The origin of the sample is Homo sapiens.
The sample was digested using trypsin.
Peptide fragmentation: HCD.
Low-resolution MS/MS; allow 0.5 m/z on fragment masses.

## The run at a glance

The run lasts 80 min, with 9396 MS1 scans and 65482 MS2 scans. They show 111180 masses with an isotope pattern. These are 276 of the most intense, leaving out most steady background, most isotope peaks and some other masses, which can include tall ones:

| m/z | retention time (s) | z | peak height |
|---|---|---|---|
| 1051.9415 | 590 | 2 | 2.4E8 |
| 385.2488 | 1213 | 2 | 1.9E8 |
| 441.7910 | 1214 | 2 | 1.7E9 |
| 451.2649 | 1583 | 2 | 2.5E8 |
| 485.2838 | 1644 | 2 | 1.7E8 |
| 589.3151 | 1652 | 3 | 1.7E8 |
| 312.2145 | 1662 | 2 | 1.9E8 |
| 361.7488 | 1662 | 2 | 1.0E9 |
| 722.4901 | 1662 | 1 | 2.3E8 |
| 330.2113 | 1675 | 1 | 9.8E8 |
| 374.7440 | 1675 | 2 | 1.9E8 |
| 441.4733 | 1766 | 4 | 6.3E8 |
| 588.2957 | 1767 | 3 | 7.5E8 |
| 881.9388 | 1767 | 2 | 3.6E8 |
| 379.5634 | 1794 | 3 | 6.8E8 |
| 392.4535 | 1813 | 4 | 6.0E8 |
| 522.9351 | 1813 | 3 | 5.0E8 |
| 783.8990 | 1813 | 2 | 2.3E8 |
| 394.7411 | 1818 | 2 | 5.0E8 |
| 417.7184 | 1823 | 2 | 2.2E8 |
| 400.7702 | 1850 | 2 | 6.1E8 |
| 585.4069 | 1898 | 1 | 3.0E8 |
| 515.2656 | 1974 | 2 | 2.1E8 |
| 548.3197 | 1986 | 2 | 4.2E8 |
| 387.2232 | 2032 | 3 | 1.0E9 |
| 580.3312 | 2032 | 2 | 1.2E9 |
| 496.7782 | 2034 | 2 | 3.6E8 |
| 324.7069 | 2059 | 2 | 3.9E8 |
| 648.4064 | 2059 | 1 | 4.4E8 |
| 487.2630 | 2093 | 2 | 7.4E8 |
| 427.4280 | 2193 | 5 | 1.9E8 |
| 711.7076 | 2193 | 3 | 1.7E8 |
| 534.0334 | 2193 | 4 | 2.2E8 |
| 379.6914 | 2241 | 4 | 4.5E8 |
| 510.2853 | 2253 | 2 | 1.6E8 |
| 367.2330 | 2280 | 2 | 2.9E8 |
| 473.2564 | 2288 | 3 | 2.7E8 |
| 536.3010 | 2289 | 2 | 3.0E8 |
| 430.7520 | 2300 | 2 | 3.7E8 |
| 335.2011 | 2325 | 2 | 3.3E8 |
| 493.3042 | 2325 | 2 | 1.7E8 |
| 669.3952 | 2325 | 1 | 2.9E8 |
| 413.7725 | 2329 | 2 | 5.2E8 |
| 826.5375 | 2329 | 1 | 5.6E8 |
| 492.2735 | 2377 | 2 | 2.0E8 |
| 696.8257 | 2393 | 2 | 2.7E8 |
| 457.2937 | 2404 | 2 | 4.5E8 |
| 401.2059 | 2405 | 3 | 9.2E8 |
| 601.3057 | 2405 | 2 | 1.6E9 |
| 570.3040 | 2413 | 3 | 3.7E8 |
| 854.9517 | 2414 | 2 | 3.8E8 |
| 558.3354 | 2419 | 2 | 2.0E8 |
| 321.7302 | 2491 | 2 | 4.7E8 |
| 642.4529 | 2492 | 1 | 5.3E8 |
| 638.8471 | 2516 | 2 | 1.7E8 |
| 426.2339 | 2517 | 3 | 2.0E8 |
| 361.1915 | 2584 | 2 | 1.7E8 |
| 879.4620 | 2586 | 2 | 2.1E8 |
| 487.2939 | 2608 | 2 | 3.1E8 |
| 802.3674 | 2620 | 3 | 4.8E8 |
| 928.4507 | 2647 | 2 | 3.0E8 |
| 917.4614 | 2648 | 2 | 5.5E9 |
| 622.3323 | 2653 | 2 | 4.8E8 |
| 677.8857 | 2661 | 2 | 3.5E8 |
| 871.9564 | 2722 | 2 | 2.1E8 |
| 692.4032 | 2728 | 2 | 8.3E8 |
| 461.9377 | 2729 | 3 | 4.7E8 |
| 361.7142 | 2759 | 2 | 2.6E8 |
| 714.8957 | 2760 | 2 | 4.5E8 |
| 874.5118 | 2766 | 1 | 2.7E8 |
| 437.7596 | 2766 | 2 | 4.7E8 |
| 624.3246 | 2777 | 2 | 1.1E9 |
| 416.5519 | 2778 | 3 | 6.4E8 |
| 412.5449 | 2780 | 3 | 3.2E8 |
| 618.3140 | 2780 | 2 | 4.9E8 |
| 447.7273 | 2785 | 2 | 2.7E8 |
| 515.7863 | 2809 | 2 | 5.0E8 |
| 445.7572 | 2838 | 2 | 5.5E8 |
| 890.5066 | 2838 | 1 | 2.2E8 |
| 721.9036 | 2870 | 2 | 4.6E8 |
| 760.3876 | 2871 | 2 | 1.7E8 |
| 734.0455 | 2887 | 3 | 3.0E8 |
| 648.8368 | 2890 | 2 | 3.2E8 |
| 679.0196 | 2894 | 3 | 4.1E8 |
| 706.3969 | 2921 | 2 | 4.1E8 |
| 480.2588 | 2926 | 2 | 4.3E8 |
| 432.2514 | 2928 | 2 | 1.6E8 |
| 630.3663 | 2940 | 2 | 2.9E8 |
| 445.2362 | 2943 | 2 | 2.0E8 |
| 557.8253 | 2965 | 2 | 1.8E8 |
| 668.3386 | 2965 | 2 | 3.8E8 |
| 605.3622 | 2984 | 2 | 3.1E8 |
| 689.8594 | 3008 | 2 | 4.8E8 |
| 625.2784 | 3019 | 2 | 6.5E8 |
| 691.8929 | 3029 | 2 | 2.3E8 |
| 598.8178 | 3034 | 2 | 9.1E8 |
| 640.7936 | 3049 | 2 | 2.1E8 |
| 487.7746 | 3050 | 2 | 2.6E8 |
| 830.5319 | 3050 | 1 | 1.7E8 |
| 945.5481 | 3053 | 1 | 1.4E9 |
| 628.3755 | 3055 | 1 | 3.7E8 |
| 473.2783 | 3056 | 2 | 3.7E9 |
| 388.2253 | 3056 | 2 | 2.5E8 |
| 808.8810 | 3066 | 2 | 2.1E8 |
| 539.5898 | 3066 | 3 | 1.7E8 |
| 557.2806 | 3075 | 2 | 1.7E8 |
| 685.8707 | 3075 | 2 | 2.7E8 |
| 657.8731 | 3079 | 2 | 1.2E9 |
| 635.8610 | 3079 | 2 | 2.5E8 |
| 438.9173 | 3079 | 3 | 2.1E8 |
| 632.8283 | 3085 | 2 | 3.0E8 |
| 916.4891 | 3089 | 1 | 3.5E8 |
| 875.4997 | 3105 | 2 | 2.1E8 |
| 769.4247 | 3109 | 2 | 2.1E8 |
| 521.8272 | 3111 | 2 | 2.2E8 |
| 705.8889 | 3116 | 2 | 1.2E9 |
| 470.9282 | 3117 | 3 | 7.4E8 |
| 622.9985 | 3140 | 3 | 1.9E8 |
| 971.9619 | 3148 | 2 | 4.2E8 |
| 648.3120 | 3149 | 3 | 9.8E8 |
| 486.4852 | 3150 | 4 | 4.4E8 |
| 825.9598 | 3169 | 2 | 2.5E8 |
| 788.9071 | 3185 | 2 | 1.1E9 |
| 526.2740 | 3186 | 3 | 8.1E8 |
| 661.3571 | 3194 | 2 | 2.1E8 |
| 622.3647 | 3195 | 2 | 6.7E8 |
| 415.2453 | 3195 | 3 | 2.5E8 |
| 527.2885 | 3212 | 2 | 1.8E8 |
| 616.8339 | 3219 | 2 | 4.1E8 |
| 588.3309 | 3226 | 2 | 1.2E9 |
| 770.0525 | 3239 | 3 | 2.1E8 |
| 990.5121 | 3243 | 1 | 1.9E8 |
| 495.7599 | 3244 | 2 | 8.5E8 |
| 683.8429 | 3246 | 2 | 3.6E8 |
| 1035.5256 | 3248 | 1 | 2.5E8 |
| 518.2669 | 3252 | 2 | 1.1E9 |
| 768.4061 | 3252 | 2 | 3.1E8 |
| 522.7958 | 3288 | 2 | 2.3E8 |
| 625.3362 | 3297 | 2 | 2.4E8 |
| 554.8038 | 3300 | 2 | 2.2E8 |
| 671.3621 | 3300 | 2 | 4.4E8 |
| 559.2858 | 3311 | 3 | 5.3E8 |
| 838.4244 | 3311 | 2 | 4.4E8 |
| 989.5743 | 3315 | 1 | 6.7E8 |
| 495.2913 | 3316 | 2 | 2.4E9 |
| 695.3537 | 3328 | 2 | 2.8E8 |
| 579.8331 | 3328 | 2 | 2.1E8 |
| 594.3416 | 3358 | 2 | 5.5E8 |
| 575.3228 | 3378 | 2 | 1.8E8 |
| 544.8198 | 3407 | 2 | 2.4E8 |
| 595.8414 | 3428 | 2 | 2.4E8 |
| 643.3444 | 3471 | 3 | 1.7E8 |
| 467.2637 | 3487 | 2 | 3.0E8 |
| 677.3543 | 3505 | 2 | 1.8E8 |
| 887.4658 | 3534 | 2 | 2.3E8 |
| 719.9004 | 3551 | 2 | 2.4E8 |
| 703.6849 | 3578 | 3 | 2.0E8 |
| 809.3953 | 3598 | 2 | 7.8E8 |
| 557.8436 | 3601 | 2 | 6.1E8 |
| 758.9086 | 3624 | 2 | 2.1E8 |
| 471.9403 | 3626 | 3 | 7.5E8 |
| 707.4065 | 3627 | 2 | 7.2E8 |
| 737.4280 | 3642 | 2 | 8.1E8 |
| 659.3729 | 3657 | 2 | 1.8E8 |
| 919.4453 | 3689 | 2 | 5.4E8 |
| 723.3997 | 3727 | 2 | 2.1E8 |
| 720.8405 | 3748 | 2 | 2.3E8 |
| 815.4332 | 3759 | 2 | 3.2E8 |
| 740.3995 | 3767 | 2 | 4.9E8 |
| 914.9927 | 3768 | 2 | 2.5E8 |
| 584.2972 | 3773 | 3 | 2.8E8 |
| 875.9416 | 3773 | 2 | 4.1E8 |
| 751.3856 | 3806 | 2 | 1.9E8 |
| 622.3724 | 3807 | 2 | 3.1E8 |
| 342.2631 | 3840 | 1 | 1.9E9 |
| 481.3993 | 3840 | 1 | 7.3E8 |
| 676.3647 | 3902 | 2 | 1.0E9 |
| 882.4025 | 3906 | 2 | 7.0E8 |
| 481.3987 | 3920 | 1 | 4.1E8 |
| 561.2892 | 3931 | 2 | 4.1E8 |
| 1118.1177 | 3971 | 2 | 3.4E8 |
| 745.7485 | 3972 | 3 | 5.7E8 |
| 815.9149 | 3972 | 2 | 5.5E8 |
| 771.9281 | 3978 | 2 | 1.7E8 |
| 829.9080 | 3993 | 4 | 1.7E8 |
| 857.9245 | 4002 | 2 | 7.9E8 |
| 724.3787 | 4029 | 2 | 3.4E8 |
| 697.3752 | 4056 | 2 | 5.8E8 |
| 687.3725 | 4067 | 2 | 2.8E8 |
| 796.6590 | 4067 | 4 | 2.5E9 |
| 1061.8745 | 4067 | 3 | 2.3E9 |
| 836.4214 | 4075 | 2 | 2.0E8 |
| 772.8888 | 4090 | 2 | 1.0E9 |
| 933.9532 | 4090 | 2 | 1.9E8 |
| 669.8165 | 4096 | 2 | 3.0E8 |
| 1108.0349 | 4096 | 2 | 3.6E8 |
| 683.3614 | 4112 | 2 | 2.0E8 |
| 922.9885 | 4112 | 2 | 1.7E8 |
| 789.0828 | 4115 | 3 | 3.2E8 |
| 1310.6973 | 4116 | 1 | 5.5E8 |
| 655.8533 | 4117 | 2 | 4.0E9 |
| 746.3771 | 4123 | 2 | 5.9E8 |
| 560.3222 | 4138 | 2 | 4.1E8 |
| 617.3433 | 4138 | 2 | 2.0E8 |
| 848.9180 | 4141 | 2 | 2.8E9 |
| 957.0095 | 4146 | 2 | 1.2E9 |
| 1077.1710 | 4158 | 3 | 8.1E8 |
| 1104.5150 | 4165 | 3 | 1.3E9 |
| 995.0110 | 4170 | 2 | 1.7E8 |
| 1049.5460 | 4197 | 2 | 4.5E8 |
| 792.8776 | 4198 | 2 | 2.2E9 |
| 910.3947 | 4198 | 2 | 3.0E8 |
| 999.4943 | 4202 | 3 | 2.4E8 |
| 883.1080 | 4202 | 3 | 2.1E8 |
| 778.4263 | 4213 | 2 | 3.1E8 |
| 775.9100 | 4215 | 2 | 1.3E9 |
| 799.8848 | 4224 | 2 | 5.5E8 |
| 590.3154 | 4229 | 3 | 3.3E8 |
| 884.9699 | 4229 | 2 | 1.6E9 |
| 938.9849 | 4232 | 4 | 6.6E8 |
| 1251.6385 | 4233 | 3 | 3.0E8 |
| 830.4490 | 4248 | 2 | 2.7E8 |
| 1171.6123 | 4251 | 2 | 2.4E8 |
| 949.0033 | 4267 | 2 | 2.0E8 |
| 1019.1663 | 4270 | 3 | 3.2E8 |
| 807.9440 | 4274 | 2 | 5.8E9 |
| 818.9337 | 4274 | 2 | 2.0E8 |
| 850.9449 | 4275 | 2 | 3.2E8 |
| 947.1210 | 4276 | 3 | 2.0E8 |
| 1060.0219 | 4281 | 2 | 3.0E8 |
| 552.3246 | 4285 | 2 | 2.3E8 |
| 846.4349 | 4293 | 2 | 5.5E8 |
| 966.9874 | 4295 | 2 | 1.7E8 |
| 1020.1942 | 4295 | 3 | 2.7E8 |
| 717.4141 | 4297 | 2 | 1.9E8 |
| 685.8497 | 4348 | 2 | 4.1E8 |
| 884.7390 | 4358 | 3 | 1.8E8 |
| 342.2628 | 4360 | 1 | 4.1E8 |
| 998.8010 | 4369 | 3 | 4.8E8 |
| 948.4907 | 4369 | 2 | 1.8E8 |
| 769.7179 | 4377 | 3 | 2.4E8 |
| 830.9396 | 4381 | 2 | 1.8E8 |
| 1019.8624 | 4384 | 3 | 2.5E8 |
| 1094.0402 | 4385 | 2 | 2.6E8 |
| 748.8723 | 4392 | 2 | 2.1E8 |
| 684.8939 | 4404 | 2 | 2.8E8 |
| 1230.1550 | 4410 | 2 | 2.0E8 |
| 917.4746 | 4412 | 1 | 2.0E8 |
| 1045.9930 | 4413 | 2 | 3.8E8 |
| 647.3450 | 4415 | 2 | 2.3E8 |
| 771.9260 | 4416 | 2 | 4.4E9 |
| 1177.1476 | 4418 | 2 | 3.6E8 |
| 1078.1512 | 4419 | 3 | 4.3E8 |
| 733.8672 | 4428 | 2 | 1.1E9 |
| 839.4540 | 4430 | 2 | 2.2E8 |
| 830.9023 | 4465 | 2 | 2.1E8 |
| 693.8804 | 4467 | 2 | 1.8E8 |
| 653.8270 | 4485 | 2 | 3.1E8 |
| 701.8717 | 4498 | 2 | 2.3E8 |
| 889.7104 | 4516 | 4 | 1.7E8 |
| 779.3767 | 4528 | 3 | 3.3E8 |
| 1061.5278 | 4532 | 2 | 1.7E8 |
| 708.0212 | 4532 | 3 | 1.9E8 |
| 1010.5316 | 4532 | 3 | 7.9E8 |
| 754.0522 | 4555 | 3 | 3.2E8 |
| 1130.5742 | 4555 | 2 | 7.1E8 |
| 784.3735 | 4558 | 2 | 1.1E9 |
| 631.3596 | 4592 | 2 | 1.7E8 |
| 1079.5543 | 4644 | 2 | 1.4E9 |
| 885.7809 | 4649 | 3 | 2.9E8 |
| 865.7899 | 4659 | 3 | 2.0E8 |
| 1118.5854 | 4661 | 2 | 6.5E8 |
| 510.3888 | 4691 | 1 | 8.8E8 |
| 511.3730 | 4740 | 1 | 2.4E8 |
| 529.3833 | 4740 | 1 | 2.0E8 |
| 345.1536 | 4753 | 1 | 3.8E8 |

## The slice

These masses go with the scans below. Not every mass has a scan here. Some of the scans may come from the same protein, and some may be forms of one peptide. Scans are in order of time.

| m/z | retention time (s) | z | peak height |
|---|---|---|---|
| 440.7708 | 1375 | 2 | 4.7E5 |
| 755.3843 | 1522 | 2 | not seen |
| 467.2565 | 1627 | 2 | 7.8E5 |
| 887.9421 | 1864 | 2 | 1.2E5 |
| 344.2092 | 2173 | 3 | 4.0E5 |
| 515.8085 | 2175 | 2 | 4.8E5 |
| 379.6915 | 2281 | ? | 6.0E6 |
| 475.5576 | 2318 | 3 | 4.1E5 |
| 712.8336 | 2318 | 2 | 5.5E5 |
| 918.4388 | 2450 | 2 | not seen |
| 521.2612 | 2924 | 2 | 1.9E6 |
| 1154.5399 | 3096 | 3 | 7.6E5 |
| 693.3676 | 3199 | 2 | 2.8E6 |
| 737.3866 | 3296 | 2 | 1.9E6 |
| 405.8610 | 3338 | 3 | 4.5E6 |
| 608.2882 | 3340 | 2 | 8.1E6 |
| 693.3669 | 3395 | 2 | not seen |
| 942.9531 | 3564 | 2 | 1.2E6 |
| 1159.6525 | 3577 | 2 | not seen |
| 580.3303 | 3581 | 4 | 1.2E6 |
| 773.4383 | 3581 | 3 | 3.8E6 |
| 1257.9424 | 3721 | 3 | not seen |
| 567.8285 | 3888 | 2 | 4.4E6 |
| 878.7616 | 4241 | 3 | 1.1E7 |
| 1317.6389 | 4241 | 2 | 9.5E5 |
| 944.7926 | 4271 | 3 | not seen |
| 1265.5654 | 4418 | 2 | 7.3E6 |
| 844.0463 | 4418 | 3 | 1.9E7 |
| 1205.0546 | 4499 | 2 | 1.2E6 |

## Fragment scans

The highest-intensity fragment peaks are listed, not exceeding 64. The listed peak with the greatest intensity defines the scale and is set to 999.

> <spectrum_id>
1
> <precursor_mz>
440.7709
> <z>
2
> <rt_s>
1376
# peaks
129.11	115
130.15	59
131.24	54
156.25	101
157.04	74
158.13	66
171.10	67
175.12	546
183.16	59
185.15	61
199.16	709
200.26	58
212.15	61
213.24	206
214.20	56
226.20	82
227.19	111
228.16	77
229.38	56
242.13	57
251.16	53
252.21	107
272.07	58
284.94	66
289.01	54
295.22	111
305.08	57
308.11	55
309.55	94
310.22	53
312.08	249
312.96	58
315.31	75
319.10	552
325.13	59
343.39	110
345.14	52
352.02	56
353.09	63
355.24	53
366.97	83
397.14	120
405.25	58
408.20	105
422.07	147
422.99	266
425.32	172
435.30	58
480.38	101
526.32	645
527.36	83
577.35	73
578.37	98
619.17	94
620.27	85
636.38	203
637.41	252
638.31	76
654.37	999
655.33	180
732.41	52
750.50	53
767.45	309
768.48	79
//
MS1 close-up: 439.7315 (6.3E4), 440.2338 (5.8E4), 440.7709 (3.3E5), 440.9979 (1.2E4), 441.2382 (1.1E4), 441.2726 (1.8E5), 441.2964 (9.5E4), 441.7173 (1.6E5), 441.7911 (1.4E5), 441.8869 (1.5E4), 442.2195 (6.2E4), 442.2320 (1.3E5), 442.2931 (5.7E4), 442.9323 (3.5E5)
Assigned peaks: y1 +R at 175.12 | y2 +H at 312.08 | y3 +L at 425.32 | y4 +T at 526.32 | y5 +Q at 654.37 | y6 +L at 767.45 | b2 +LL at 227.19 | b3 +Q at 355.24 | y2-NH3 at 295.22 | y3-NH3 at 408.20 | y5-H2O at 636.38 | y6-NH3 at 750.50 | a2 at 199.16 | y4 iso1 at 527.36 | y5 iso1 at 655.33 | y6 iso1 at 768.48
Peptide matches: {"LLQTLHR": "99%"}
Source protein: Zinc finger FYVE domain-containing protein 26 (ZFYVE26, Q68DK2)

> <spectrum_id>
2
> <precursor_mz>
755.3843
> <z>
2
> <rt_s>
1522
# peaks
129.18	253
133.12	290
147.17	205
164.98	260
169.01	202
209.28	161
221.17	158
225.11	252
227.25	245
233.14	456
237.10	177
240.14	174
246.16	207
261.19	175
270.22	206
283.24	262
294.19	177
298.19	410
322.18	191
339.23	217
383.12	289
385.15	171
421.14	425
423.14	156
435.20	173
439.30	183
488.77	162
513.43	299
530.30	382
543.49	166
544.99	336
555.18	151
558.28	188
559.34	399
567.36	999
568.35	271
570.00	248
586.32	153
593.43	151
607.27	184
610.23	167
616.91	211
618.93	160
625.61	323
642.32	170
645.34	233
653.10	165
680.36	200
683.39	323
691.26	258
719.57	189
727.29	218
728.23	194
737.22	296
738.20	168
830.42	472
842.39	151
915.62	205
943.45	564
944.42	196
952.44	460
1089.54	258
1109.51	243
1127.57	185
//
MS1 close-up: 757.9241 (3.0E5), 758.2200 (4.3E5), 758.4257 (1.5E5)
Assigned peaks: y1 +K at 147.17 | y2 +V at 246.16 | y3 +H at 383.12 | y5 +PS at 567.36 | y6 +L at 680.36 | y9 +SNA at 952.44 | y10 +H at 1089.54 | y11^2 +C(cam) at 625.61 | b2 +FL at 261.19 | b3 +C(cam) at 421.14 | b4 +H at 558.28 | b5 +S at 645.34 | b7 +NA at 830.42 | b8 +L at 943.45 | b10 +PS at 1127.57 | b10-H2O at 1109.51 | a2 at 233.14 | y5 iso1 at 568.35 | b8 iso1 at 944.42
Peptide matches: {"FLC(cam)HSNALPSHVK": "99%"}
Source protein: NEDD4-like E3 ubiquitin-protein ligase WWP2 (WWP2, O00308)

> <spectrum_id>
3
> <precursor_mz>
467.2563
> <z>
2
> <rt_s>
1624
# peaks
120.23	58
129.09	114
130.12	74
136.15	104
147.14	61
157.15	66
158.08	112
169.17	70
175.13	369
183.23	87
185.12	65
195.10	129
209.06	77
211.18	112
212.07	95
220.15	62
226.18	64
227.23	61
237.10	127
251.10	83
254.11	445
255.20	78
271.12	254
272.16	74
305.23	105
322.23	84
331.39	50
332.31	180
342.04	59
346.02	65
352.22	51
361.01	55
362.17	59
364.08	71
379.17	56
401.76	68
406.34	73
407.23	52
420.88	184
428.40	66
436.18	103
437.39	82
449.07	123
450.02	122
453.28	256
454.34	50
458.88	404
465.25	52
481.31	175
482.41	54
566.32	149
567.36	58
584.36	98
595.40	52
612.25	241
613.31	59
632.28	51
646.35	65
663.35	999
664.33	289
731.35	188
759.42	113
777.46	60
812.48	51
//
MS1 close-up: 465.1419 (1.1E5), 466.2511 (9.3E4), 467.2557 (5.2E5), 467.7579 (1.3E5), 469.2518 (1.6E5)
Assigned peaks: y1 +R at 175.13 | y2 +F at 322.23 | y3 +M at 453.28 | y4 +I at 566.32 | y5 +P at 663.35 | y5^2 at 332.31 | b2 +NR at 271.12 | b4 +PI at 481.31 | b5 +M at 612.25 | b6 +F at 759.42 | y1-H2O at 157.15 | y1-NH3 at 158.08 | y2-NH3 at 305.23 | y3-NH3 at 436.18 | y5-NH3 at 646.35 | b2-NH3 at 254.11 | b5-NH3 at 595.40 | a5 at 584.36 | Imm-F at 120.23 | y3 iso1 at 454.34 | b4 iso1 at 482.41 | y4 iso1 at 567.36 | b5 iso1 at 613.31 | y5 iso1 at 664.33
Peptide matches: {"NRPIMFR": "99%"}
Source protein: Ras GTPase-activating protein-binding protein 1 (G3BP1, Q13283)

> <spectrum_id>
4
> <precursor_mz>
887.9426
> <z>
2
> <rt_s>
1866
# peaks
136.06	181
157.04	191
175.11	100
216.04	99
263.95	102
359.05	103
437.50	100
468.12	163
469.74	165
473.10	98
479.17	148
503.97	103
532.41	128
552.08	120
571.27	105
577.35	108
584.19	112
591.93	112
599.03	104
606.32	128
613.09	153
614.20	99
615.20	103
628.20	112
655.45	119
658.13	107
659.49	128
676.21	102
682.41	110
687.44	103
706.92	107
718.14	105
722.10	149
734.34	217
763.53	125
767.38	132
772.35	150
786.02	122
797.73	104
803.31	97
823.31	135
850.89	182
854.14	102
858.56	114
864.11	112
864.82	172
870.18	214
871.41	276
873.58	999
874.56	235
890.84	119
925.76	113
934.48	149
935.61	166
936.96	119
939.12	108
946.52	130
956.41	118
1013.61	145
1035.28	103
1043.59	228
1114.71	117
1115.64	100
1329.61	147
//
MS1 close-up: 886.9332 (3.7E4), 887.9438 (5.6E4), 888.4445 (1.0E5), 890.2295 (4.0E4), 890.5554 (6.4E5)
Assigned peaks: y1 +R at 175.11 | y5 at 606.32 | y6 +Q at 734.34 | y7 +H at 871.41 | y9 +AT at 1043.59 | y12 +SQA at 1329.61 | b4 at 359.05 | b9 at 803.31 | y1-H2O or a2 at 157.04
Peptide matches: {"ALSSSSQAATHQNLGFR": "99%"}
Source protein: WASP homolog-associated protein with actin, membranes and microtubules (WHAMM, Q8TF30)

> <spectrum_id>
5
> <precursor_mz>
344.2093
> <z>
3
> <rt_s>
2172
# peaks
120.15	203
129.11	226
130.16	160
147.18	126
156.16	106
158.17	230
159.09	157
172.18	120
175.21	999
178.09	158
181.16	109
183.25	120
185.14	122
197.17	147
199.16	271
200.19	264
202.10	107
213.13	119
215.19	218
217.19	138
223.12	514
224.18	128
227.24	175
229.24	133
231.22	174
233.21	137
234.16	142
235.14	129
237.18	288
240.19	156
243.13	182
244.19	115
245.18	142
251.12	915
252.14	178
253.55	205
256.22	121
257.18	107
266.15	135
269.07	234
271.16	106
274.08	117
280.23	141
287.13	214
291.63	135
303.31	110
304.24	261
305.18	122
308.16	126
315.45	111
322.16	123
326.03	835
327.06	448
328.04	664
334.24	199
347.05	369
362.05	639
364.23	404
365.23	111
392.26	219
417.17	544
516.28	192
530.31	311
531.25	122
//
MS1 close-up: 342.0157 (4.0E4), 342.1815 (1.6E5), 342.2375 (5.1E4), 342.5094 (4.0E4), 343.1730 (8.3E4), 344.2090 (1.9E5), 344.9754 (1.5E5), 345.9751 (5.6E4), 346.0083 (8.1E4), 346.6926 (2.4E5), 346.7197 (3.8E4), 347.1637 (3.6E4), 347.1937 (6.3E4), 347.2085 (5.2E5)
Assigned peaks: y1 +R at 175.21 | y2 +E at 304.24 | y3 +L at 417.17 | y4 +L at 530.31 | y5^2 +H at 334.24 | y2-NH3 at 287.13 | a2 at 223.12 | b2 or b4^2 at 251.12 | b3 or b6^2 at 364.23 | y4 iso1 at 531.25
Peptide matches: {"HLLHLLER": "99%"}
Source protein: Zinc finger FYVE domain-containing protein 26 (ZFYVE26, Q68DK2)

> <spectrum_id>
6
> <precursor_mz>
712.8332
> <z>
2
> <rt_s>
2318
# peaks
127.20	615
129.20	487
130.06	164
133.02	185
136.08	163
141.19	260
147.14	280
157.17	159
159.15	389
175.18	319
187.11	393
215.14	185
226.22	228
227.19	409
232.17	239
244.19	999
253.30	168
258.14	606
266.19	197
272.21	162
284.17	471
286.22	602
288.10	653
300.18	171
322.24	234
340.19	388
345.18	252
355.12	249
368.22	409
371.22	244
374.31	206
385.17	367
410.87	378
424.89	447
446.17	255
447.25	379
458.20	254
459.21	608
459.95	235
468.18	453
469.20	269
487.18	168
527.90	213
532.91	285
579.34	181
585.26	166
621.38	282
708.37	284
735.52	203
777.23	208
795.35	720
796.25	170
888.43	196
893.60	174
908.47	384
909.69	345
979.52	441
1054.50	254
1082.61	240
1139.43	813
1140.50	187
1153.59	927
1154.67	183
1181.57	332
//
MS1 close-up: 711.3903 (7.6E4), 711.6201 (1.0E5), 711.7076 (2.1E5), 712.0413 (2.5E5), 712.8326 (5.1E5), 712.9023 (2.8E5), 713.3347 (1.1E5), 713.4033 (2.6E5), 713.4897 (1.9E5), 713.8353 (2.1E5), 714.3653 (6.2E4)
Assigned peaks: y1 +K at 147.14 | y2 +H at 284.17 | y3 +S at 371.22 | y4 +S at 458.20 | y5 +Y at 621.38 | y6 +S at 708.37 | y7 +S at 795.35 | y8 +L at 908.47 | y9 +A at 979.52 | y10 +C(cam) at 1139.43 | b2 +VW at 286.22 | b3 +C(cam) at 446.17 | b9 at 1054.50 | y1-H2O at 129.20 | y2-H2O at 266.19 | a2 at 258.14 | Imm-Y at 136.08 | Imm-W at 159.15 | y7 iso1 at 796.25 | y10 iso1 at 1140.50
Peptide matches: {"VWC(cam)ALSSYSSHK": "99%"}
Source protein: Mediator of RNA polymerase II transcription subunit 24 (MED24, O75448)

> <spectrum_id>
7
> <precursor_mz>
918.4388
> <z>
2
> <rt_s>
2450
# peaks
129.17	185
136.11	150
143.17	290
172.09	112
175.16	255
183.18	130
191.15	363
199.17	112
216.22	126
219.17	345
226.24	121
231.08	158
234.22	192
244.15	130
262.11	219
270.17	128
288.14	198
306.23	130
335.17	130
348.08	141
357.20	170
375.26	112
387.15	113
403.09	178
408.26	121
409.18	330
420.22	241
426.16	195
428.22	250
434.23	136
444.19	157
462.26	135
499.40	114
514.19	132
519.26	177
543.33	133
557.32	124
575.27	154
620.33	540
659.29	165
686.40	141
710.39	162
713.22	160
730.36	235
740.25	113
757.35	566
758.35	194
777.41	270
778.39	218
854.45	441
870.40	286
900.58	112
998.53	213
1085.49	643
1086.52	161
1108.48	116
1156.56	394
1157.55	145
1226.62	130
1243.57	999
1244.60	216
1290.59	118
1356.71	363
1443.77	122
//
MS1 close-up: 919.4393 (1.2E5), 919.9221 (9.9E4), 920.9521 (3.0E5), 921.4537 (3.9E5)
Assigned peaks: y1 +R at 175.16 | y3 +NM at 420.22 | y4 +V at 519.26 | y5 +T at 620.33 | y6 +H at 757.35 | y7 +L at 870.40 | y8 +Q at 998.53 | y9 +S at 1085.49 | y9^2 at 543.33 | y10 +A at 1156.56 | y11 +S at 1243.57 | y12 +L at 1356.71 | y13 +S at 1443.77 | b2 +SM at 219.17 | b13^2 at 659.29 | y11-NH3 at 1226.62 | b5-H2O at 462.26 | b6-H2O at 575.27 | a2 at 191.15 | b3-H2O or y2-H2O at 288.14 | y2 or b3 at 306.23 | y6 iso1 at 758.35 | y9 iso1 at 1086.52 | y10 iso1 at 1157.55 | y11 iso1 at 1244.60
Peptide matches: {"SMSSSLSASQLHTVNMR": "99%"}
Source protein: Mediator of RNA polymerase II transcription subunit 24 (MED24, O75448)

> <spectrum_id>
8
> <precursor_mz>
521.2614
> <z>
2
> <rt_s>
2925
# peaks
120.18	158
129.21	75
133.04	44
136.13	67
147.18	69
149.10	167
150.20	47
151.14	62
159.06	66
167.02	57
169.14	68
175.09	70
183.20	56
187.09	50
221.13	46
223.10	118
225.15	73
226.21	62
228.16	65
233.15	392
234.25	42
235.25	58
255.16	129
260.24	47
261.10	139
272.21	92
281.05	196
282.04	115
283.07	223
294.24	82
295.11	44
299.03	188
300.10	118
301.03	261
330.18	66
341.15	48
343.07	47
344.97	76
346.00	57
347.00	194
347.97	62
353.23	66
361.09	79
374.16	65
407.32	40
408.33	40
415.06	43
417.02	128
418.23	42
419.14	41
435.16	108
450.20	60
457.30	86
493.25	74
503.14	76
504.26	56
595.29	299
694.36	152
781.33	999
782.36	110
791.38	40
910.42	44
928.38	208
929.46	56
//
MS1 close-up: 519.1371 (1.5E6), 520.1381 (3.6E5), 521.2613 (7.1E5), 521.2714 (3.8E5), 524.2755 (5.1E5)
Assigned peaks: y1 +R at 175.09 | y2 +P at 272.21 | y3 +Y at 435.16 | y4 +C(cam) at 595.29 | y5 +V at 694.36 | y6 +S at 781.33 | y7 +F at 928.38 | b2 +LF at 261.10 | y2-NH3 at 255.16 | y7-H2O at 910.42 | b3-H2O at 330.18 | a2 at 233.15 | Imm-F at 120.18 | Imm-Y at 136.13 | y6 iso1 at 782.36 | y7 iso1 at 929.46
Peptide matches: {"LFSVC(cam)YPR": "99%"}
Source protein: Serine/threonine-protein phosphatase 2A 65 kDa regulatory subunit A alpha isoform (PPP2R1A, P30153) (or a close relative)

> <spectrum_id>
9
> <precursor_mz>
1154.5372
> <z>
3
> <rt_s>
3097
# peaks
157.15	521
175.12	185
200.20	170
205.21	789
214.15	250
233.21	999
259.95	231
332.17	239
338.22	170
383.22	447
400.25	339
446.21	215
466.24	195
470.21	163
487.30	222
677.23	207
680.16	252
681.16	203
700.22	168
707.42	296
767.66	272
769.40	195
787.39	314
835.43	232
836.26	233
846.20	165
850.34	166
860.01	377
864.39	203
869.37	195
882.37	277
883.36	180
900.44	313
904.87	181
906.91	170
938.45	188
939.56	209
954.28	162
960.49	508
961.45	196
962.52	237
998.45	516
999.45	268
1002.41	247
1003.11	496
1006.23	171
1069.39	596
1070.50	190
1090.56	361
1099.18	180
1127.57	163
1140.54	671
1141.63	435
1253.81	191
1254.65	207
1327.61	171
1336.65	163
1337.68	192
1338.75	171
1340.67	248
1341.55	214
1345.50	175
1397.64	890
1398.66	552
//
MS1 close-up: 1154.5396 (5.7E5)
Assigned peaks: y1 +R at 175.12 | y3 +PQ at 400.25 | y4 +S at 487.30 | y6 +GY at 707.42 | y7 +Q at 835.43 | y8 +Y at 998.45 | y9 +A at 1069.39 | y10 +A at 1140.54 | y12 +SI at 1340.67 | y13 +G at 1397.64 | y16^2 +PSH at 860.01 | y18^2 +TS at 954.28 | y19^2 +P at 1002.41 | y26^3 at 939.56 | y28^3 +IS at 1006.23 | b2 +TM at 233.21 | b3 +V at 332.17 | b4 +N at 446.21 | b12 at 1345.50 | b27^3 at 938.45 | y1-H2O at 157.15 | y3-NH3 at 383.22 | y4-NH3 at 470.21 | b12-H2O at 1327.61 | a2 at 205.21 | y8 iso1 at 999.45 | y9 iso1 at 1070.50 | y10 iso1 at 1141.63 | y12 iso1 at 1341.55 | y13 iso1 at 1398.66
Peptide matches: {"TMVNISDQTMHSIPTSPSHGSIAAYQGYSPQR": "99%"}
Source protein: Pleckstrin homology domain-containing family A member 5 (PLEKHA5, Q9HAU0)

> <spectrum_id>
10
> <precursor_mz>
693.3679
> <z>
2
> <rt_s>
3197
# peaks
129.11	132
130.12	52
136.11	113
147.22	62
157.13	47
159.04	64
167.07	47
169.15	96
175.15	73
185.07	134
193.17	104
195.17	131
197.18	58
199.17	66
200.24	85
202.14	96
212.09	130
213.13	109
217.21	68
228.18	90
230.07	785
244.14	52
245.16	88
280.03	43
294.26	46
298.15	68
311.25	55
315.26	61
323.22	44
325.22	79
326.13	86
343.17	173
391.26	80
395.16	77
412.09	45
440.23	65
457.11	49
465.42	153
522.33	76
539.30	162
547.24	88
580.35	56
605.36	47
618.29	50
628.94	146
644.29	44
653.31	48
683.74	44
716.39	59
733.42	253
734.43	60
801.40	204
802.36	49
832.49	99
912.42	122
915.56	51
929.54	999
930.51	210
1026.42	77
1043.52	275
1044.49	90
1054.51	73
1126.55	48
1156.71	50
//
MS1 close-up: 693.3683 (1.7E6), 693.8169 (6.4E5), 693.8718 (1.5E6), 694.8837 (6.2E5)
Assigned peaks: y1 +K at 147.22 | y2 +F at 294.26 | y3 +P at 391.26 | y4 +R at 547.24 | y5 +W at 733.42 | y6 +V at 832.49 | y7 +P at 929.54 | y7^2 at 465.42 | y8 +N at 1043.52 | y8^2 at 522.33 | y9 +L at 1156.71 | b2 +NN(deam) at 230.07 | b3 +L at 343.17 | b4 +N at 457.11 | b6 +PV at 653.31 | y1-H2O at 129.11 | y5-NH3 at 716.39 | y7-NH3 at 912.42 | b2-H2O at 212.09 | b3-H2O at 325.22 | b3-NH3 at 326.13 | b4-NH3 at 440.23 | a2 at 202.14 | a3 at 315.26 | Imm-W at 159.04 | y5 iso1 at 734.43 | y7 iso1 at 930.51 | y8 iso1 at 1044.49
Peptide matches: {"NN(deam)LNPVWRPFK": "50%", "N(deam)NLNPVWRPFK": "45%"}
The fragments leave the site open.
Source protein: Copine-3 (CPNE3, O75131)

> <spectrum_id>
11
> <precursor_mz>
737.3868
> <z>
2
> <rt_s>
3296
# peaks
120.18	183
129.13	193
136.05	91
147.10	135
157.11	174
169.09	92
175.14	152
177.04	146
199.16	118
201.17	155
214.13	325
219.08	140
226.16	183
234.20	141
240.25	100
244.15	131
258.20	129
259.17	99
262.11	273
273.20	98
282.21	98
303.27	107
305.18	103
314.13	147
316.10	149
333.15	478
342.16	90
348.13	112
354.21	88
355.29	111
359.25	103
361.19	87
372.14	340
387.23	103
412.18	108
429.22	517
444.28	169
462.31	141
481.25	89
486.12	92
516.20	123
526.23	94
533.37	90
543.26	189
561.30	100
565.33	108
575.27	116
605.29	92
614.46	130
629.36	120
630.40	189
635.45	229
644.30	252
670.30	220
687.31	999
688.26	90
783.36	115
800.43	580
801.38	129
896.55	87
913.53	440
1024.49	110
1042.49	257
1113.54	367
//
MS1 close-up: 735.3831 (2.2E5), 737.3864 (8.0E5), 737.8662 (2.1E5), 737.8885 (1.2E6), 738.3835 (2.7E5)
Assigned peaks: y1 +K at 147.10 | y3 +PQ at 372.14 | y4 +G at 429.22 | y6 +SN at 630.40 | y7 +G at 687.31 | y8 +I at 800.43 | y9 +L at 913.53 | y10 +E at 1042.49 | y11 +A at 1113.54 | b2 +VG at 157.11 | b3 +G at 214.13 | b4 +F at 361.19 | b6 +AE at 561.30 | y3-H2O at 354.21 | y4-NH3 at 412.18 | y5-NH3 at 526.23 | y7-NH3 at 670.30 | y8-NH3 at 783.36 | y10-H2O at 1024.49 | a4 at 333.15 | a2 or y1-H2O at 129.13 | y5 or b6-H2O at 543.26 | Imm-F at 120.18 | y7 iso1 at 688.26 | y8 iso1 at 801.38
Peptide matches: {"VGGFAELIGSNGPQK": "99%"}
Source protein: NEDD4-like E3 ubiquitin-protein ligase WWP2 (WWP2, O00308)

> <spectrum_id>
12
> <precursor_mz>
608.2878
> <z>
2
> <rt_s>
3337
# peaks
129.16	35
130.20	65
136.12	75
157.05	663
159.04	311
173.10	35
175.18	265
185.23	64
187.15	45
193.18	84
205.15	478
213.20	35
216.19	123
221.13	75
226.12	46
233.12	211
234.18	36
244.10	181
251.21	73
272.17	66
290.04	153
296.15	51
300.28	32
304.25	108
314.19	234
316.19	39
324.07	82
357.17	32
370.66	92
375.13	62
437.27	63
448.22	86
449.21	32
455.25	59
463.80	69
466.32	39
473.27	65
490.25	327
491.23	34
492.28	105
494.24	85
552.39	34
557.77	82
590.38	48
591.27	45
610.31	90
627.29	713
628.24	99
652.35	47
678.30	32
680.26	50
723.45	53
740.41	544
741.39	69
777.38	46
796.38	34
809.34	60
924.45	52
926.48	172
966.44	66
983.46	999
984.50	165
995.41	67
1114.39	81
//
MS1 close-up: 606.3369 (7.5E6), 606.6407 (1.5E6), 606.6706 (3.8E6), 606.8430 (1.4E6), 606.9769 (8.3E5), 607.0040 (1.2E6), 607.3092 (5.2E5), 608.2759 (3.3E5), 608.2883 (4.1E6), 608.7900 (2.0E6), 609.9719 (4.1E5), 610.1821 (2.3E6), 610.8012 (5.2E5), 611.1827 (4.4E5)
Assigned peaks: y1 +R at 175.18 | y2 +E at 304.25 | y3 +W at 490.25 | y4 +H at 627.29 | y4^2 at 314.19 | y5 +L at 740.41 | y5^2 at 370.66 | y6 +W at 926.48 | y6^2 at 463.80 | y7 +G at 983.46 | y7^2 at 492.28 | y8^2 +M at 557.77 | b2 +TM at 233.12 | b3 +G at 290.04 | y1-H2O at 157.05 | y3-NH3 at 473.27 | y4-NH3 at 610.31 | y5-NH3 at 723.45 | y7-NH3 at 966.44 | b3-H2O at 272.17 | a2 at 205.15 | a4 at 448.22 | Imm-W at 159.04 | y3 iso1 at 491.23 | y4 iso1 at 628.24 | y5 iso1 at 741.39 | y7 iso1 at 984.50
Peptide matches: {"TMGWLHWER": "99%"}
Source protein: Alpha-galactosidase A (GLA, P06280)

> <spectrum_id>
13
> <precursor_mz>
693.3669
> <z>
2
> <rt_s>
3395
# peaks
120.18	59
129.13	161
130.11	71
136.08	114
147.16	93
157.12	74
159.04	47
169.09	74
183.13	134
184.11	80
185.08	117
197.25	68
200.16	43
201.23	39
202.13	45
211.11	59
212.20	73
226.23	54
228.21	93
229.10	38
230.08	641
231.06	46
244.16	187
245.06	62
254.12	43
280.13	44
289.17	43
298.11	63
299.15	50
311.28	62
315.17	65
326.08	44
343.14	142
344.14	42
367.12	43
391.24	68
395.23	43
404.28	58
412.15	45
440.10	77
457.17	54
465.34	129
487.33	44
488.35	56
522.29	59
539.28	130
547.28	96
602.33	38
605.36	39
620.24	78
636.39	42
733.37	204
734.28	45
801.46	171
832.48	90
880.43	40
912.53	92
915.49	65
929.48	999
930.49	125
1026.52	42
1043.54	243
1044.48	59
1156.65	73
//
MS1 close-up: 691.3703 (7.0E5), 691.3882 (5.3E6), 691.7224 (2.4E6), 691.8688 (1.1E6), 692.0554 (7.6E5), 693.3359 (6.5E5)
Assigned peaks: y1 +K at 147.16 | y3 +PF at 391.24 | y4 +R at 547.28 | y5 +W at 733.37 | y6 +V at 832.48 | y7 +P at 929.48 | y7^2 at 465.34 | y8 +N at 1043.54 | y8^2 at 522.29 | y9 +L at 1156.65 | b2 +NN(deam) at 230.08 | b3 +L at 343.14 | b4 +N at 457.17 | y1-H2O at 129.13 | y7-NH3 at 912.53 | y8-NH3 at 1026.52 | b3-NH3 at 326.08 | b4-NH3 at 440.10 | a2 at 202.13 | a3 at 315.17 | Imm-F at 120.18 | Imm-W at 159.04 | y5 iso1 at 734.28 | y7 iso1 at 930.49 | y8 iso1 at 1044.48
Peptide matches: {"NN(deam)LNPVWRPFK": "80%", "N(deam)NLNPVWRPFK": "20%"}
The fragments leave the site open.
Source protein: Copine-3 (CPNE3, O75131)

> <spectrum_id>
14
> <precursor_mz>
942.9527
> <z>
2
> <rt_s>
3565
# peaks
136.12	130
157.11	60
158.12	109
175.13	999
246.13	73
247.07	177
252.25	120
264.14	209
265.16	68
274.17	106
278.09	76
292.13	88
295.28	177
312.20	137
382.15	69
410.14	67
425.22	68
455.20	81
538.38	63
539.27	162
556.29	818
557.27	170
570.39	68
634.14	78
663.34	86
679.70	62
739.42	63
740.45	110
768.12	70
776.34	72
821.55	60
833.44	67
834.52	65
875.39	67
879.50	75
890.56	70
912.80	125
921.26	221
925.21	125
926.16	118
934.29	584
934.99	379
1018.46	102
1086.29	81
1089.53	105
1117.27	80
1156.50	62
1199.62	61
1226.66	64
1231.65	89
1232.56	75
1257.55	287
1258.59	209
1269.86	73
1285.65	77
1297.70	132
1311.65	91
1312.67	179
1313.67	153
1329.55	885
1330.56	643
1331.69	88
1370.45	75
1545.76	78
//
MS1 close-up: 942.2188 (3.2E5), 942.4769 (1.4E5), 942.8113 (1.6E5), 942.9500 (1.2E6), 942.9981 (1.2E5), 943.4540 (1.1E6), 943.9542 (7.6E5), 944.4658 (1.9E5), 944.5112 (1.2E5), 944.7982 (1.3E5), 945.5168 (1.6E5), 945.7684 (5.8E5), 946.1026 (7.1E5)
Assigned peaks: -
Peptide matches: no confident match

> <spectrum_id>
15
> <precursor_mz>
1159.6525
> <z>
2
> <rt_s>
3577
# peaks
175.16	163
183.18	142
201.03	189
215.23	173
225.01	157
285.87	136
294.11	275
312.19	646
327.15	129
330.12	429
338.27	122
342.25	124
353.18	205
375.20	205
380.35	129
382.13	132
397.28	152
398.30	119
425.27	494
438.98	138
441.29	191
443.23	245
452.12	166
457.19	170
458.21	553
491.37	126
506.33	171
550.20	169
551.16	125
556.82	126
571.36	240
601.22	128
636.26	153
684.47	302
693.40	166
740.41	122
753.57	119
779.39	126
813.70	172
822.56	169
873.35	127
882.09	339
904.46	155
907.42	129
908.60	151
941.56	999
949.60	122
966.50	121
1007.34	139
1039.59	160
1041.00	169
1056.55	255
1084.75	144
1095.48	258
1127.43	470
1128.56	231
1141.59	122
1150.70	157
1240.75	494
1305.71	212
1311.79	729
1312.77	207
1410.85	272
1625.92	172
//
Assigned peaks: y1 +R at 175.16 | y4 +PSV at 458.21 | y5 +L at 571.36 | y6 +L at 684.47 | y8 +KE at 941.56 | y9 +D at 1056.55 | y11 +LA at 1240.75 | y12 +A at 1311.79 | y13 +V at 1410.85 | y15 +SQ at 1625.92 | y15^2 at 813.70 | y16^2 +H at 882.09 | b3 +EVT at 330.12 | b4 +L at 443.23 | b6 +IH at 693.40 | b8 +SQ at 908.60 | b14^2 at 753.57 | y4-NH3 at 441.29 | y9-NH3 at 1039.59 | b3-H2O at 312.19 | b4-H2O at 425.27 | a2 at 201.03 | precursor-H2O^2 at 1150.70 | y12 iso1 at 1312.77
Peptide matches: {"EVTLIHSQVALADKELLPSVR": "99%"}
Source protein: Ferroptosis suppressor protein 1 (AIFM2, Q9BRQ8)

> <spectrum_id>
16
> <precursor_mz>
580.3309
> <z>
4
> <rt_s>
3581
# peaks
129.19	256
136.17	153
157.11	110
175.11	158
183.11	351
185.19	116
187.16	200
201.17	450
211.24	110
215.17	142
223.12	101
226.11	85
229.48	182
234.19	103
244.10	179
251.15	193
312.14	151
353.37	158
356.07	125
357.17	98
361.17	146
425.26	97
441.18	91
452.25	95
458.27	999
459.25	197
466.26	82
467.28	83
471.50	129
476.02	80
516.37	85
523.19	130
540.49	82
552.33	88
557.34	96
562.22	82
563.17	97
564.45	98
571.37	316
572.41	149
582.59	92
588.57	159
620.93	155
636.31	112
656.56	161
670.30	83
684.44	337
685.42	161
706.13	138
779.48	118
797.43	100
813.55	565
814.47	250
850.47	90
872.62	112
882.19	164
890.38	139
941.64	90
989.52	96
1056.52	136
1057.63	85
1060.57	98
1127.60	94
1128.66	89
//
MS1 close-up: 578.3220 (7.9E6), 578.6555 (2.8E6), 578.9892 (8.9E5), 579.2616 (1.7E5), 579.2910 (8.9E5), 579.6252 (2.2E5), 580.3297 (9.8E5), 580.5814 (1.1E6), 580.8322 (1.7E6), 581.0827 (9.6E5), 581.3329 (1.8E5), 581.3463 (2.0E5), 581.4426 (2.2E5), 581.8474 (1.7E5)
Same neutral mass as scan 15, at another charge and at about the same time. Shared peaks include that scan's y1, y4, y5, y6, y8, y9 and y16^2.
Assigned peaks: y1 +R at 175.11 | y3 +SV at 361.17 | y4 +P at 458.27 | y5 +L at 571.37 | y6 +L at 684.44 | y8 +KE at 941.64 | y9 +D at 1056.52 | y10 +A at 1127.60 | y10^2 at 564.45 | y11^2 +L at 620.93 | y12^2 +A at 656.56 | y13^2 +V at 706.13 | y16^2 +HSQ at 882.19 | y1-H2O at 157.11 | b3-H2O at 312.14 | b4-H2O at 425.26 | b9-H2O at 989.52 | b10-H2O at 1060.57 | a2 at 201.17 | y7 or y15^2 at 813.55 | y4 iso1 at 459.25 | y5 iso1 at 572.41 | y6 iso1 at 685.42 | y9 iso1 at 1057.63
Peptide matches: {"EVTLIHSQVALADKELLPSVR": "99%"}
Source protein: Ferroptosis suppressor protein 1 (AIFM2, Q9BRQ8)

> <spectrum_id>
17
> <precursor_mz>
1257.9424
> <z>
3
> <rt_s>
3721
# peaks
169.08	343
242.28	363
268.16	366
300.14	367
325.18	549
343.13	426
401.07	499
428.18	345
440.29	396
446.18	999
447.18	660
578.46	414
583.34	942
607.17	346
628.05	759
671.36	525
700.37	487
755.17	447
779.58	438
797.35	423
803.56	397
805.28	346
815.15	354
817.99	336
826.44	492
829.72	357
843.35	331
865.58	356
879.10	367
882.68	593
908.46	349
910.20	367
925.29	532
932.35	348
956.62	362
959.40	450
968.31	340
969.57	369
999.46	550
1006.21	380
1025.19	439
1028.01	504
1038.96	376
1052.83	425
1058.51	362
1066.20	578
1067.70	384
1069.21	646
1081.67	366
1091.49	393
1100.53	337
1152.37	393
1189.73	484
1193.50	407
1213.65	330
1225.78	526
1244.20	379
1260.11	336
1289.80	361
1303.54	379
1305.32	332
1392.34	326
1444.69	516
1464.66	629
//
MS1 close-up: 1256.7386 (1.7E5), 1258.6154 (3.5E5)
Assigned peaks: y4 at 446.18 | y5 +H at 583.34 | y8 +SVI at 882.68 | y11 +HAV at 1189.73 | y14 +PAS at 1444.69 | y27^2 at 1464.66 | y30^3 +PVA at 1066.20 | b9 at 843.35 | y10 or y19^2 at 1052.83
Peptide matches: {"NTSGSEPVAPNLPSDLSQQMC(cam)LPASHAVSVIHPSSR as its M+1 isotope": "90%"}
Source protein: WASP homolog-associated protein with actin, membranes and microtubules (WHAMM, Q8TF30)

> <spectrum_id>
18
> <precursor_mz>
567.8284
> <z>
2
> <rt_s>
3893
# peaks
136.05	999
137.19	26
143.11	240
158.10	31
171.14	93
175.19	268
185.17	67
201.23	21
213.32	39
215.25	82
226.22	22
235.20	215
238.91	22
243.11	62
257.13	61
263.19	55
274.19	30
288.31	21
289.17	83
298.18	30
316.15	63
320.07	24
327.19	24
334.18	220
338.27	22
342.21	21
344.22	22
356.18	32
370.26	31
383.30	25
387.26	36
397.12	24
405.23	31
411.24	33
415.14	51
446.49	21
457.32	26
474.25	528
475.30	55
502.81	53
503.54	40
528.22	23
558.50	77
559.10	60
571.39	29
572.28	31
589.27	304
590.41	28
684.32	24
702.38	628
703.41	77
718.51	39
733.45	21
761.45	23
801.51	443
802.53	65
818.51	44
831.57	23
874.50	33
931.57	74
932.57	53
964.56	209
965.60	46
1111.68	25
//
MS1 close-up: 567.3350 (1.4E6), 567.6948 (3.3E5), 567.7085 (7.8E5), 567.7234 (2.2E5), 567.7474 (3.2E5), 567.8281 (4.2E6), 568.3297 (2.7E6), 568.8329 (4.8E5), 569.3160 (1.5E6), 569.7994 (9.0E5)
Assigned peaks: y1 +R at 175.19 | y2 +V at 274.19 | y3 +I at 387.26 | y4 +S at 474.25 | y5 +D at 589.27 | y6 +I at 702.38 | y7 +V at 801.51 | y8 +Y at 964.56 | b2 +GL at 171.14 | b3 +Y at 334.18 | y1-NH3 at 158.10 | y2-NH3 at 257.13 | y3-NH3 at 370.26 | y4-NH3 at 457.32 | y5-H2O at 571.39 | y5-NH3 at 572.28 | y6-H2O at 684.32 | b3-H2O at 316.15 | a2 at 143.11 | a4 at 405.23 | Imm-Y at 136.05 | y4 iso1 at 475.30 | y5 iso1 at 590.41 | y6 iso1 at 703.41 | y7 iso1 at 802.53 | y8 iso1 at 965.60
Peptide matches: {"GLYVIDSIVR": "99%"}
Source protein: SR-related and CTD-associated factor 4 (SCAF4, O95104) (or a close relative)

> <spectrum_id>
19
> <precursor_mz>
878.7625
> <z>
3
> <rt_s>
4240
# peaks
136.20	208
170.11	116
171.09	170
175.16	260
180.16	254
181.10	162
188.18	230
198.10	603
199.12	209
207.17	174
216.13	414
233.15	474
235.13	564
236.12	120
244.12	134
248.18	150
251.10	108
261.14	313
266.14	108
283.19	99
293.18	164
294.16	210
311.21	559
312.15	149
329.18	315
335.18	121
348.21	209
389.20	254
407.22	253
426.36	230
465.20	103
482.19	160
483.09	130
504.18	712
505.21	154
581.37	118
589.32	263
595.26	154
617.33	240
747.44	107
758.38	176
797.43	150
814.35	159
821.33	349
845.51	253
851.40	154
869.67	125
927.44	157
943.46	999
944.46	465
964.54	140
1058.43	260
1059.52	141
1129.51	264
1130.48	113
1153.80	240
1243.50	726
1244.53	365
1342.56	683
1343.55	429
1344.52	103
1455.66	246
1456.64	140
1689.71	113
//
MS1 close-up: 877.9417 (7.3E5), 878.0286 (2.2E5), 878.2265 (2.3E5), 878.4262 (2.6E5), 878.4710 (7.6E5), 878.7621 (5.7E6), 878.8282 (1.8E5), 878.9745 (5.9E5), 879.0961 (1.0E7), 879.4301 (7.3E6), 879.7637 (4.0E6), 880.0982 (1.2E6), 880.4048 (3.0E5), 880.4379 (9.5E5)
Assigned peaks: y1 +R at 175.16 | y2 +C(cam) at 335.18 | y3 +F at 482.19 | y4 +L at 595.26 | y5 +Y at 758.38 | y7 +GQ at 943.46 | y8 +D at 1058.43 | y9 +A at 1129.51 | y10 +N at 1243.50 | y11 +V at 1342.56 | y12 +L at 1455.66 | y14 +PH at 1689.71 | y14^2 at 845.51 | y19^2 at 1153.80 | b2 +QS at 216.13 | b3 +I at 329.18 | b4 +P at 426.36 | b5 +Y at 589.32 | y3-NH3 at 465.20 | b2-H2O at 198.10 | b3-H2O at 311.21 | b7-H2O at 814.35 | b8-H2O at 927.44 | a2 at 188.18 | Imm-Y at 136.20 | y7 iso1 at 944.46 | y8 iso1 at 1059.52 | y9 iso1 at 1130.48 | y10 iso1 at 1244.53 | y11 iso1 at 1343.55 | y12 iso1 at 1456.64
Peptide matches: {"QSIPYQDLPHLVNADGQYLFC(cam)R": "99%"}
Source protein: Monoglyceride lipase (MGLL, Q99685)

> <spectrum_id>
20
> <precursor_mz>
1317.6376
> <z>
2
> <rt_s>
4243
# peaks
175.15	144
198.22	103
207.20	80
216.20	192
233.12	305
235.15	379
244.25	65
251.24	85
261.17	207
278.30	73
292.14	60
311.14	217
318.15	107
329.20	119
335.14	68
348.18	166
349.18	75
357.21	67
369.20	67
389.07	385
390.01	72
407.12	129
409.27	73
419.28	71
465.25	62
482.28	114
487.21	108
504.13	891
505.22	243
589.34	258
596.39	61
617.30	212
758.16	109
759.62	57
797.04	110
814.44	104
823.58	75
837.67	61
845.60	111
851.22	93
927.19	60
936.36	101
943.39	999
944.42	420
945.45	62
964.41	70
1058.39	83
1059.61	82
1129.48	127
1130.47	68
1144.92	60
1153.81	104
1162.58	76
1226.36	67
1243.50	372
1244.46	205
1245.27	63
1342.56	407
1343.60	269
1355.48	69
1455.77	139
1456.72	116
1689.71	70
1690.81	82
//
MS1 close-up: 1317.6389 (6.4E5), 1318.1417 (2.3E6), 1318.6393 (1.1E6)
Same neutral mass as scan 19, at another charge and at about the same time. The peaks in common include scan 19's y8, y9, y10, y11, y12, y14, y14^2 and y19^2.
Assigned peaks: y1 +R at 175.15 | y2 +C(cam) at 335.14 | y3 +F at 482.28 | y7 at 943.39 | y8 +D at 1058.39 | y9 +A at 1129.48 | y10 +N at 1243.50 | y11 +V at 1342.56 | y12 +L at 1455.77 | y13^2 +H at 797.04 | y14 +P at 1689.71 | y14^2 at 845.60 | y19^2 at 1153.81 | b2 +QS at 216.20 | b3 +I at 329.20 | b5 +PY at 589.34 | b8 +QDL at 945.45 | y2-NH3 at 318.15 | y3-NH3 at 465.25 | b2-H2O at 198.22 | b3-H2O at 311.14 | b4-NH3 at 409.27 | b7-H2O at 814.44 | b10-NH3 at 1162.58 | y7 iso1 at 944.42 | y9 iso1 at 1130.47 | y10 iso1 at 1244.46 | y11 iso1 at 1343.60 | y12 iso1 at 1456.72 | y14 iso1 at 1690.81
Peptide matches: {"QSIPYQDLPHLVNADGQYLFC(cam)R": "99%"}
Source protein: Monoglyceride lipase (MGLL, Q99685)

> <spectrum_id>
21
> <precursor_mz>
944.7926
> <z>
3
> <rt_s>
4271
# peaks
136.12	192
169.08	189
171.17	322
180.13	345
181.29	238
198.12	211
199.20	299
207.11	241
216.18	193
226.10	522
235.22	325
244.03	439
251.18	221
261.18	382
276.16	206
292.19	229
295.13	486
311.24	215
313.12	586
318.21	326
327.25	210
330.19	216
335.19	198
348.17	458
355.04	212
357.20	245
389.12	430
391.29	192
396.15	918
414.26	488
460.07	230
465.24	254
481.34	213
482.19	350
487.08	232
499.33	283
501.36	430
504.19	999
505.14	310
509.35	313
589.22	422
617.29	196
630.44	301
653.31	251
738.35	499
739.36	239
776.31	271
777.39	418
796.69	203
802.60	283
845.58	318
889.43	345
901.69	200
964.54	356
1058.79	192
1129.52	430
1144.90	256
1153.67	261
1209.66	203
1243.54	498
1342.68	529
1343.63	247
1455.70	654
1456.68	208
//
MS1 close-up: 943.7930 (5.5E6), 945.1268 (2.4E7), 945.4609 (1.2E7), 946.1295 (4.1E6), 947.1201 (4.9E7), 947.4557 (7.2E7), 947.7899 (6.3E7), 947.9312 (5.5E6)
Relative to scan 19, the neutral mass is about 198.09 Da heavier. Shared peaks include that scan's y2, y3, y9, y10, y11, y12, y14^2 and y19^2. Shifted by that mass: that scan's b2 to 414.26 (b4 here).
Assigned peaks: y2 +C(cam)R at 335.19 | y3 +F at 482.19 | y9 at 1129.52 | y10 +N at 1243.54 | y11 +V at 1342.68 | y12 +L at 1455.70 | y13^2 +H at 796.69 | y14^2 +P at 845.58 | y19^2 at 1153.67 | b2 +TP at 199.20 | b3 +Q at 327.25 | b4 +S at 414.26 | y3-NH3 at 465.24 | b4-H2O at 396.15 | a2 at 171.17 | a5 at 499.33 | Imm-Y at 136.12 | y11 iso1 at 1343.63 | y12 iso1 at 1456.68
Peptide matches: {"TPQSIPYQDLPHLVNADGQYLFC(cam)R": "99%"}
Source protein: Monoglyceride lipase (MGLL, Q99685)

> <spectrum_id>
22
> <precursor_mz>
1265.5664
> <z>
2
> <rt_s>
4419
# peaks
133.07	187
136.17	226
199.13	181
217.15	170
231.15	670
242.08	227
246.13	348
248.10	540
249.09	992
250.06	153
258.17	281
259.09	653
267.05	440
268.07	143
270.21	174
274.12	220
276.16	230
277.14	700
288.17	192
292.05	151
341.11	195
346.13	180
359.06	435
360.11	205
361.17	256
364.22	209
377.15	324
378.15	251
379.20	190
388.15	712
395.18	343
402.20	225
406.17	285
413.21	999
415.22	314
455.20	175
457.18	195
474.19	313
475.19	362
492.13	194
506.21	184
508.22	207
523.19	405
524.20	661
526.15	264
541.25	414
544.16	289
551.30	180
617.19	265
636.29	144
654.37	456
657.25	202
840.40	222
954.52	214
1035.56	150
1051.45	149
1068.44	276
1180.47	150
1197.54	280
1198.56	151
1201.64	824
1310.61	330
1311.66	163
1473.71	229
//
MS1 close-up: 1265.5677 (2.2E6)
Assigned peaks: y2 +EK at 276.16 | y3 +H at 413.21 | y4 +Q at 541.25 | y5 +L at 654.37 | y6 +W at 840.40 | y7 +N at 954.52 | y8 +N at 1068.44 | y9 +E at 1197.54 | y10 +L at 1310.61 | y11 +Y at 1473.71 | b2 +EF at 277.14 | b3 +E at 406.17 | y2-H2O at 258.17 | y3-H2O at 395.18 | y4-NH3 at 524.20 | y5-H2O at 636.29 | y8-NH3 at 1051.45 | y9-NH3 at 1180.47 | b2-H2O at 259.09 | b3-H2O at 388.15 | b4-H2O at 475.19 | a2 at 249.09 | Imm-Y at 136.17 | y9 iso1 at 1198.56 | y10 iso1 at 1311.66
Peptide matches: {"EFESC(cam)IQYYLENNWLQHEK": "99%"}
Source protein: Small ribosomal subunit protein mS29 (DAP3, P51398)

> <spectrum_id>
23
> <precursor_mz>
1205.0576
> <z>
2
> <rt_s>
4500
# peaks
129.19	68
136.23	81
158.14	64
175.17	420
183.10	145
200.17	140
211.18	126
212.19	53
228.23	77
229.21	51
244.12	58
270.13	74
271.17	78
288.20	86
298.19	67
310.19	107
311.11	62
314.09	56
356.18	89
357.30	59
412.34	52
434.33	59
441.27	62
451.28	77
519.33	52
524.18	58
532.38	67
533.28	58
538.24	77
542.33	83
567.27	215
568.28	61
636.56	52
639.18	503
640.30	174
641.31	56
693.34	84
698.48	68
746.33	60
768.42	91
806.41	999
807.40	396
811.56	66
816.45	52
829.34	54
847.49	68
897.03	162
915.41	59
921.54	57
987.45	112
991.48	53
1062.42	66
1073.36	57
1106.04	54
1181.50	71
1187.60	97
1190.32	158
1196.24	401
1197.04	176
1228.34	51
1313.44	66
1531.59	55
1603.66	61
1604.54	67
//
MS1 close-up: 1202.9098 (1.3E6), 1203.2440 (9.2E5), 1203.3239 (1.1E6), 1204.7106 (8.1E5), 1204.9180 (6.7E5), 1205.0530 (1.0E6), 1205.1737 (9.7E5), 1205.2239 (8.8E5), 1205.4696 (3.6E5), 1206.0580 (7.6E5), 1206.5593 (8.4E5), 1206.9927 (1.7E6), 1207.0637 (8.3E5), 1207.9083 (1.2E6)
Assigned peaks: -
Peptide matches: no reliable match

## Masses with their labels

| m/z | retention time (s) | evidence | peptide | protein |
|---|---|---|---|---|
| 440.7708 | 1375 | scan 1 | LLQTLHR | ZFYVE26 |
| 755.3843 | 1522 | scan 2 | FLC(cam)HSNALPSHVK | WWP2 |
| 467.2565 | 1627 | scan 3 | NRPIMFR | G3BP1 |
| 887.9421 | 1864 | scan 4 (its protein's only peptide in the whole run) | ALSSSSQAATHQNLGFR | WHAMM (rests on one peptide) |
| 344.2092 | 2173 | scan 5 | HLLHLLER | ZFYVE26 |
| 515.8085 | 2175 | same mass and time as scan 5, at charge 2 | HLLHLLER | ZFYVE26 |
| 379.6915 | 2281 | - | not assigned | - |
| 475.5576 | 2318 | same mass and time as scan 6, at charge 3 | VWC(cam)ALSSYSSHK | MED24 |
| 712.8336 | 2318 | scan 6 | VWC(cam)ALSSYSSHK | MED24 |
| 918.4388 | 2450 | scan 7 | SMSSSLSASQLHTVNMR | MED24 |
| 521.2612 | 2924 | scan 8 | LFSVC(cam)YPR | PPP2R1A (or a close relative) |
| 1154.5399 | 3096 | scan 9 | TMVNISDQTMHSIPTSPSHGSIAAYQGYSPQR | PLEKHA5 |
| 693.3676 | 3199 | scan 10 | NN(deam)LNPVWRPFK (site uncertain) | CPNE3 |
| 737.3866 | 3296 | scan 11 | VGGFAELIGSNGPQK | WWP2 |
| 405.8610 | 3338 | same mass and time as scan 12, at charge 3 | TMGWLHWER | GLA |
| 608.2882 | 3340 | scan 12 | TMGWLHWER | GLA |
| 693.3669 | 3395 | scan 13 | NN(deam)LNPVWRPFK (site uncertain) | CPNE3 |
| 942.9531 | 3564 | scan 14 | not assigned | - |
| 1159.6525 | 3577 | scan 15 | EVTLIHSQVALADKELLPSVR | AIFM2 |
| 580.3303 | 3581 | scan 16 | EVTLIHSQVALADKELLPSVR | AIFM2 |
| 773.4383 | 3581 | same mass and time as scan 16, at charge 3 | EVTLIHSQVALADKELLPSVR | AIFM2 |
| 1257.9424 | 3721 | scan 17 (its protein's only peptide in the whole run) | NTSGSEPVAPNLPSDLSQQMC(cam)LPASHAVSVIHPSSR as its M+1 isotope | WHAMM (rests on one peptide) |
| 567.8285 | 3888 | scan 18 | GLYVIDSIVR | SCAF4 (or a close relative) |
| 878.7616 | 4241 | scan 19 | QSIPYQDLPHLVNADGQYLFC(cam)R | MGLL |
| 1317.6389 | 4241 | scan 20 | QSIPYQDLPHLVNADGQYLFC(cam)R | MGLL |
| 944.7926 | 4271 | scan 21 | TPQSIPYQDLPHLVNADGQYLFC(cam)R | MGLL |
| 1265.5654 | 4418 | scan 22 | EFESC(cam)IQYYLENNWLQHEK | DAP3 |
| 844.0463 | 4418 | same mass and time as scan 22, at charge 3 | EFESC(cam)IQYYLENNWLQHEK | DAP3 |
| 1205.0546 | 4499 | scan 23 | not assigned | - |

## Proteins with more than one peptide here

- Scans 1 and 5: 2 peptides of Zinc finger FYVE domain-containing protein 26 (ZFYVE26, Q68DK2). These scans cover residues 386-392 and 1584-1591 of its 2539 residues.
- Scans 2 and 11: 2 peptides of NEDD4-like E3 ubiquitin-protein ligase WWP2 (WWP2, O00308). These scans cover residues 504-516 and 806-820 of its 870 residues.
- Scans 4 and 17: 2 peptides of WASP homolog-associated protein with actin, membranes and microtubules (WHAMM, Q8TF30). These scans cover residues 556-591 and 661-677 of its 809 residues.
- Scans 6 and 7: 2 peptides of Mediator of RNA polymerase II transcription subunit 24 (MED24, O75448). These scans cover residues 814-825 and 878-894 of its 989 residues.
- Scans 19, 20 and 21: 2 peptides of Monoglyceride lipase (MGLL, Q99685). These scans cover residues 10-33 of its 303 residues.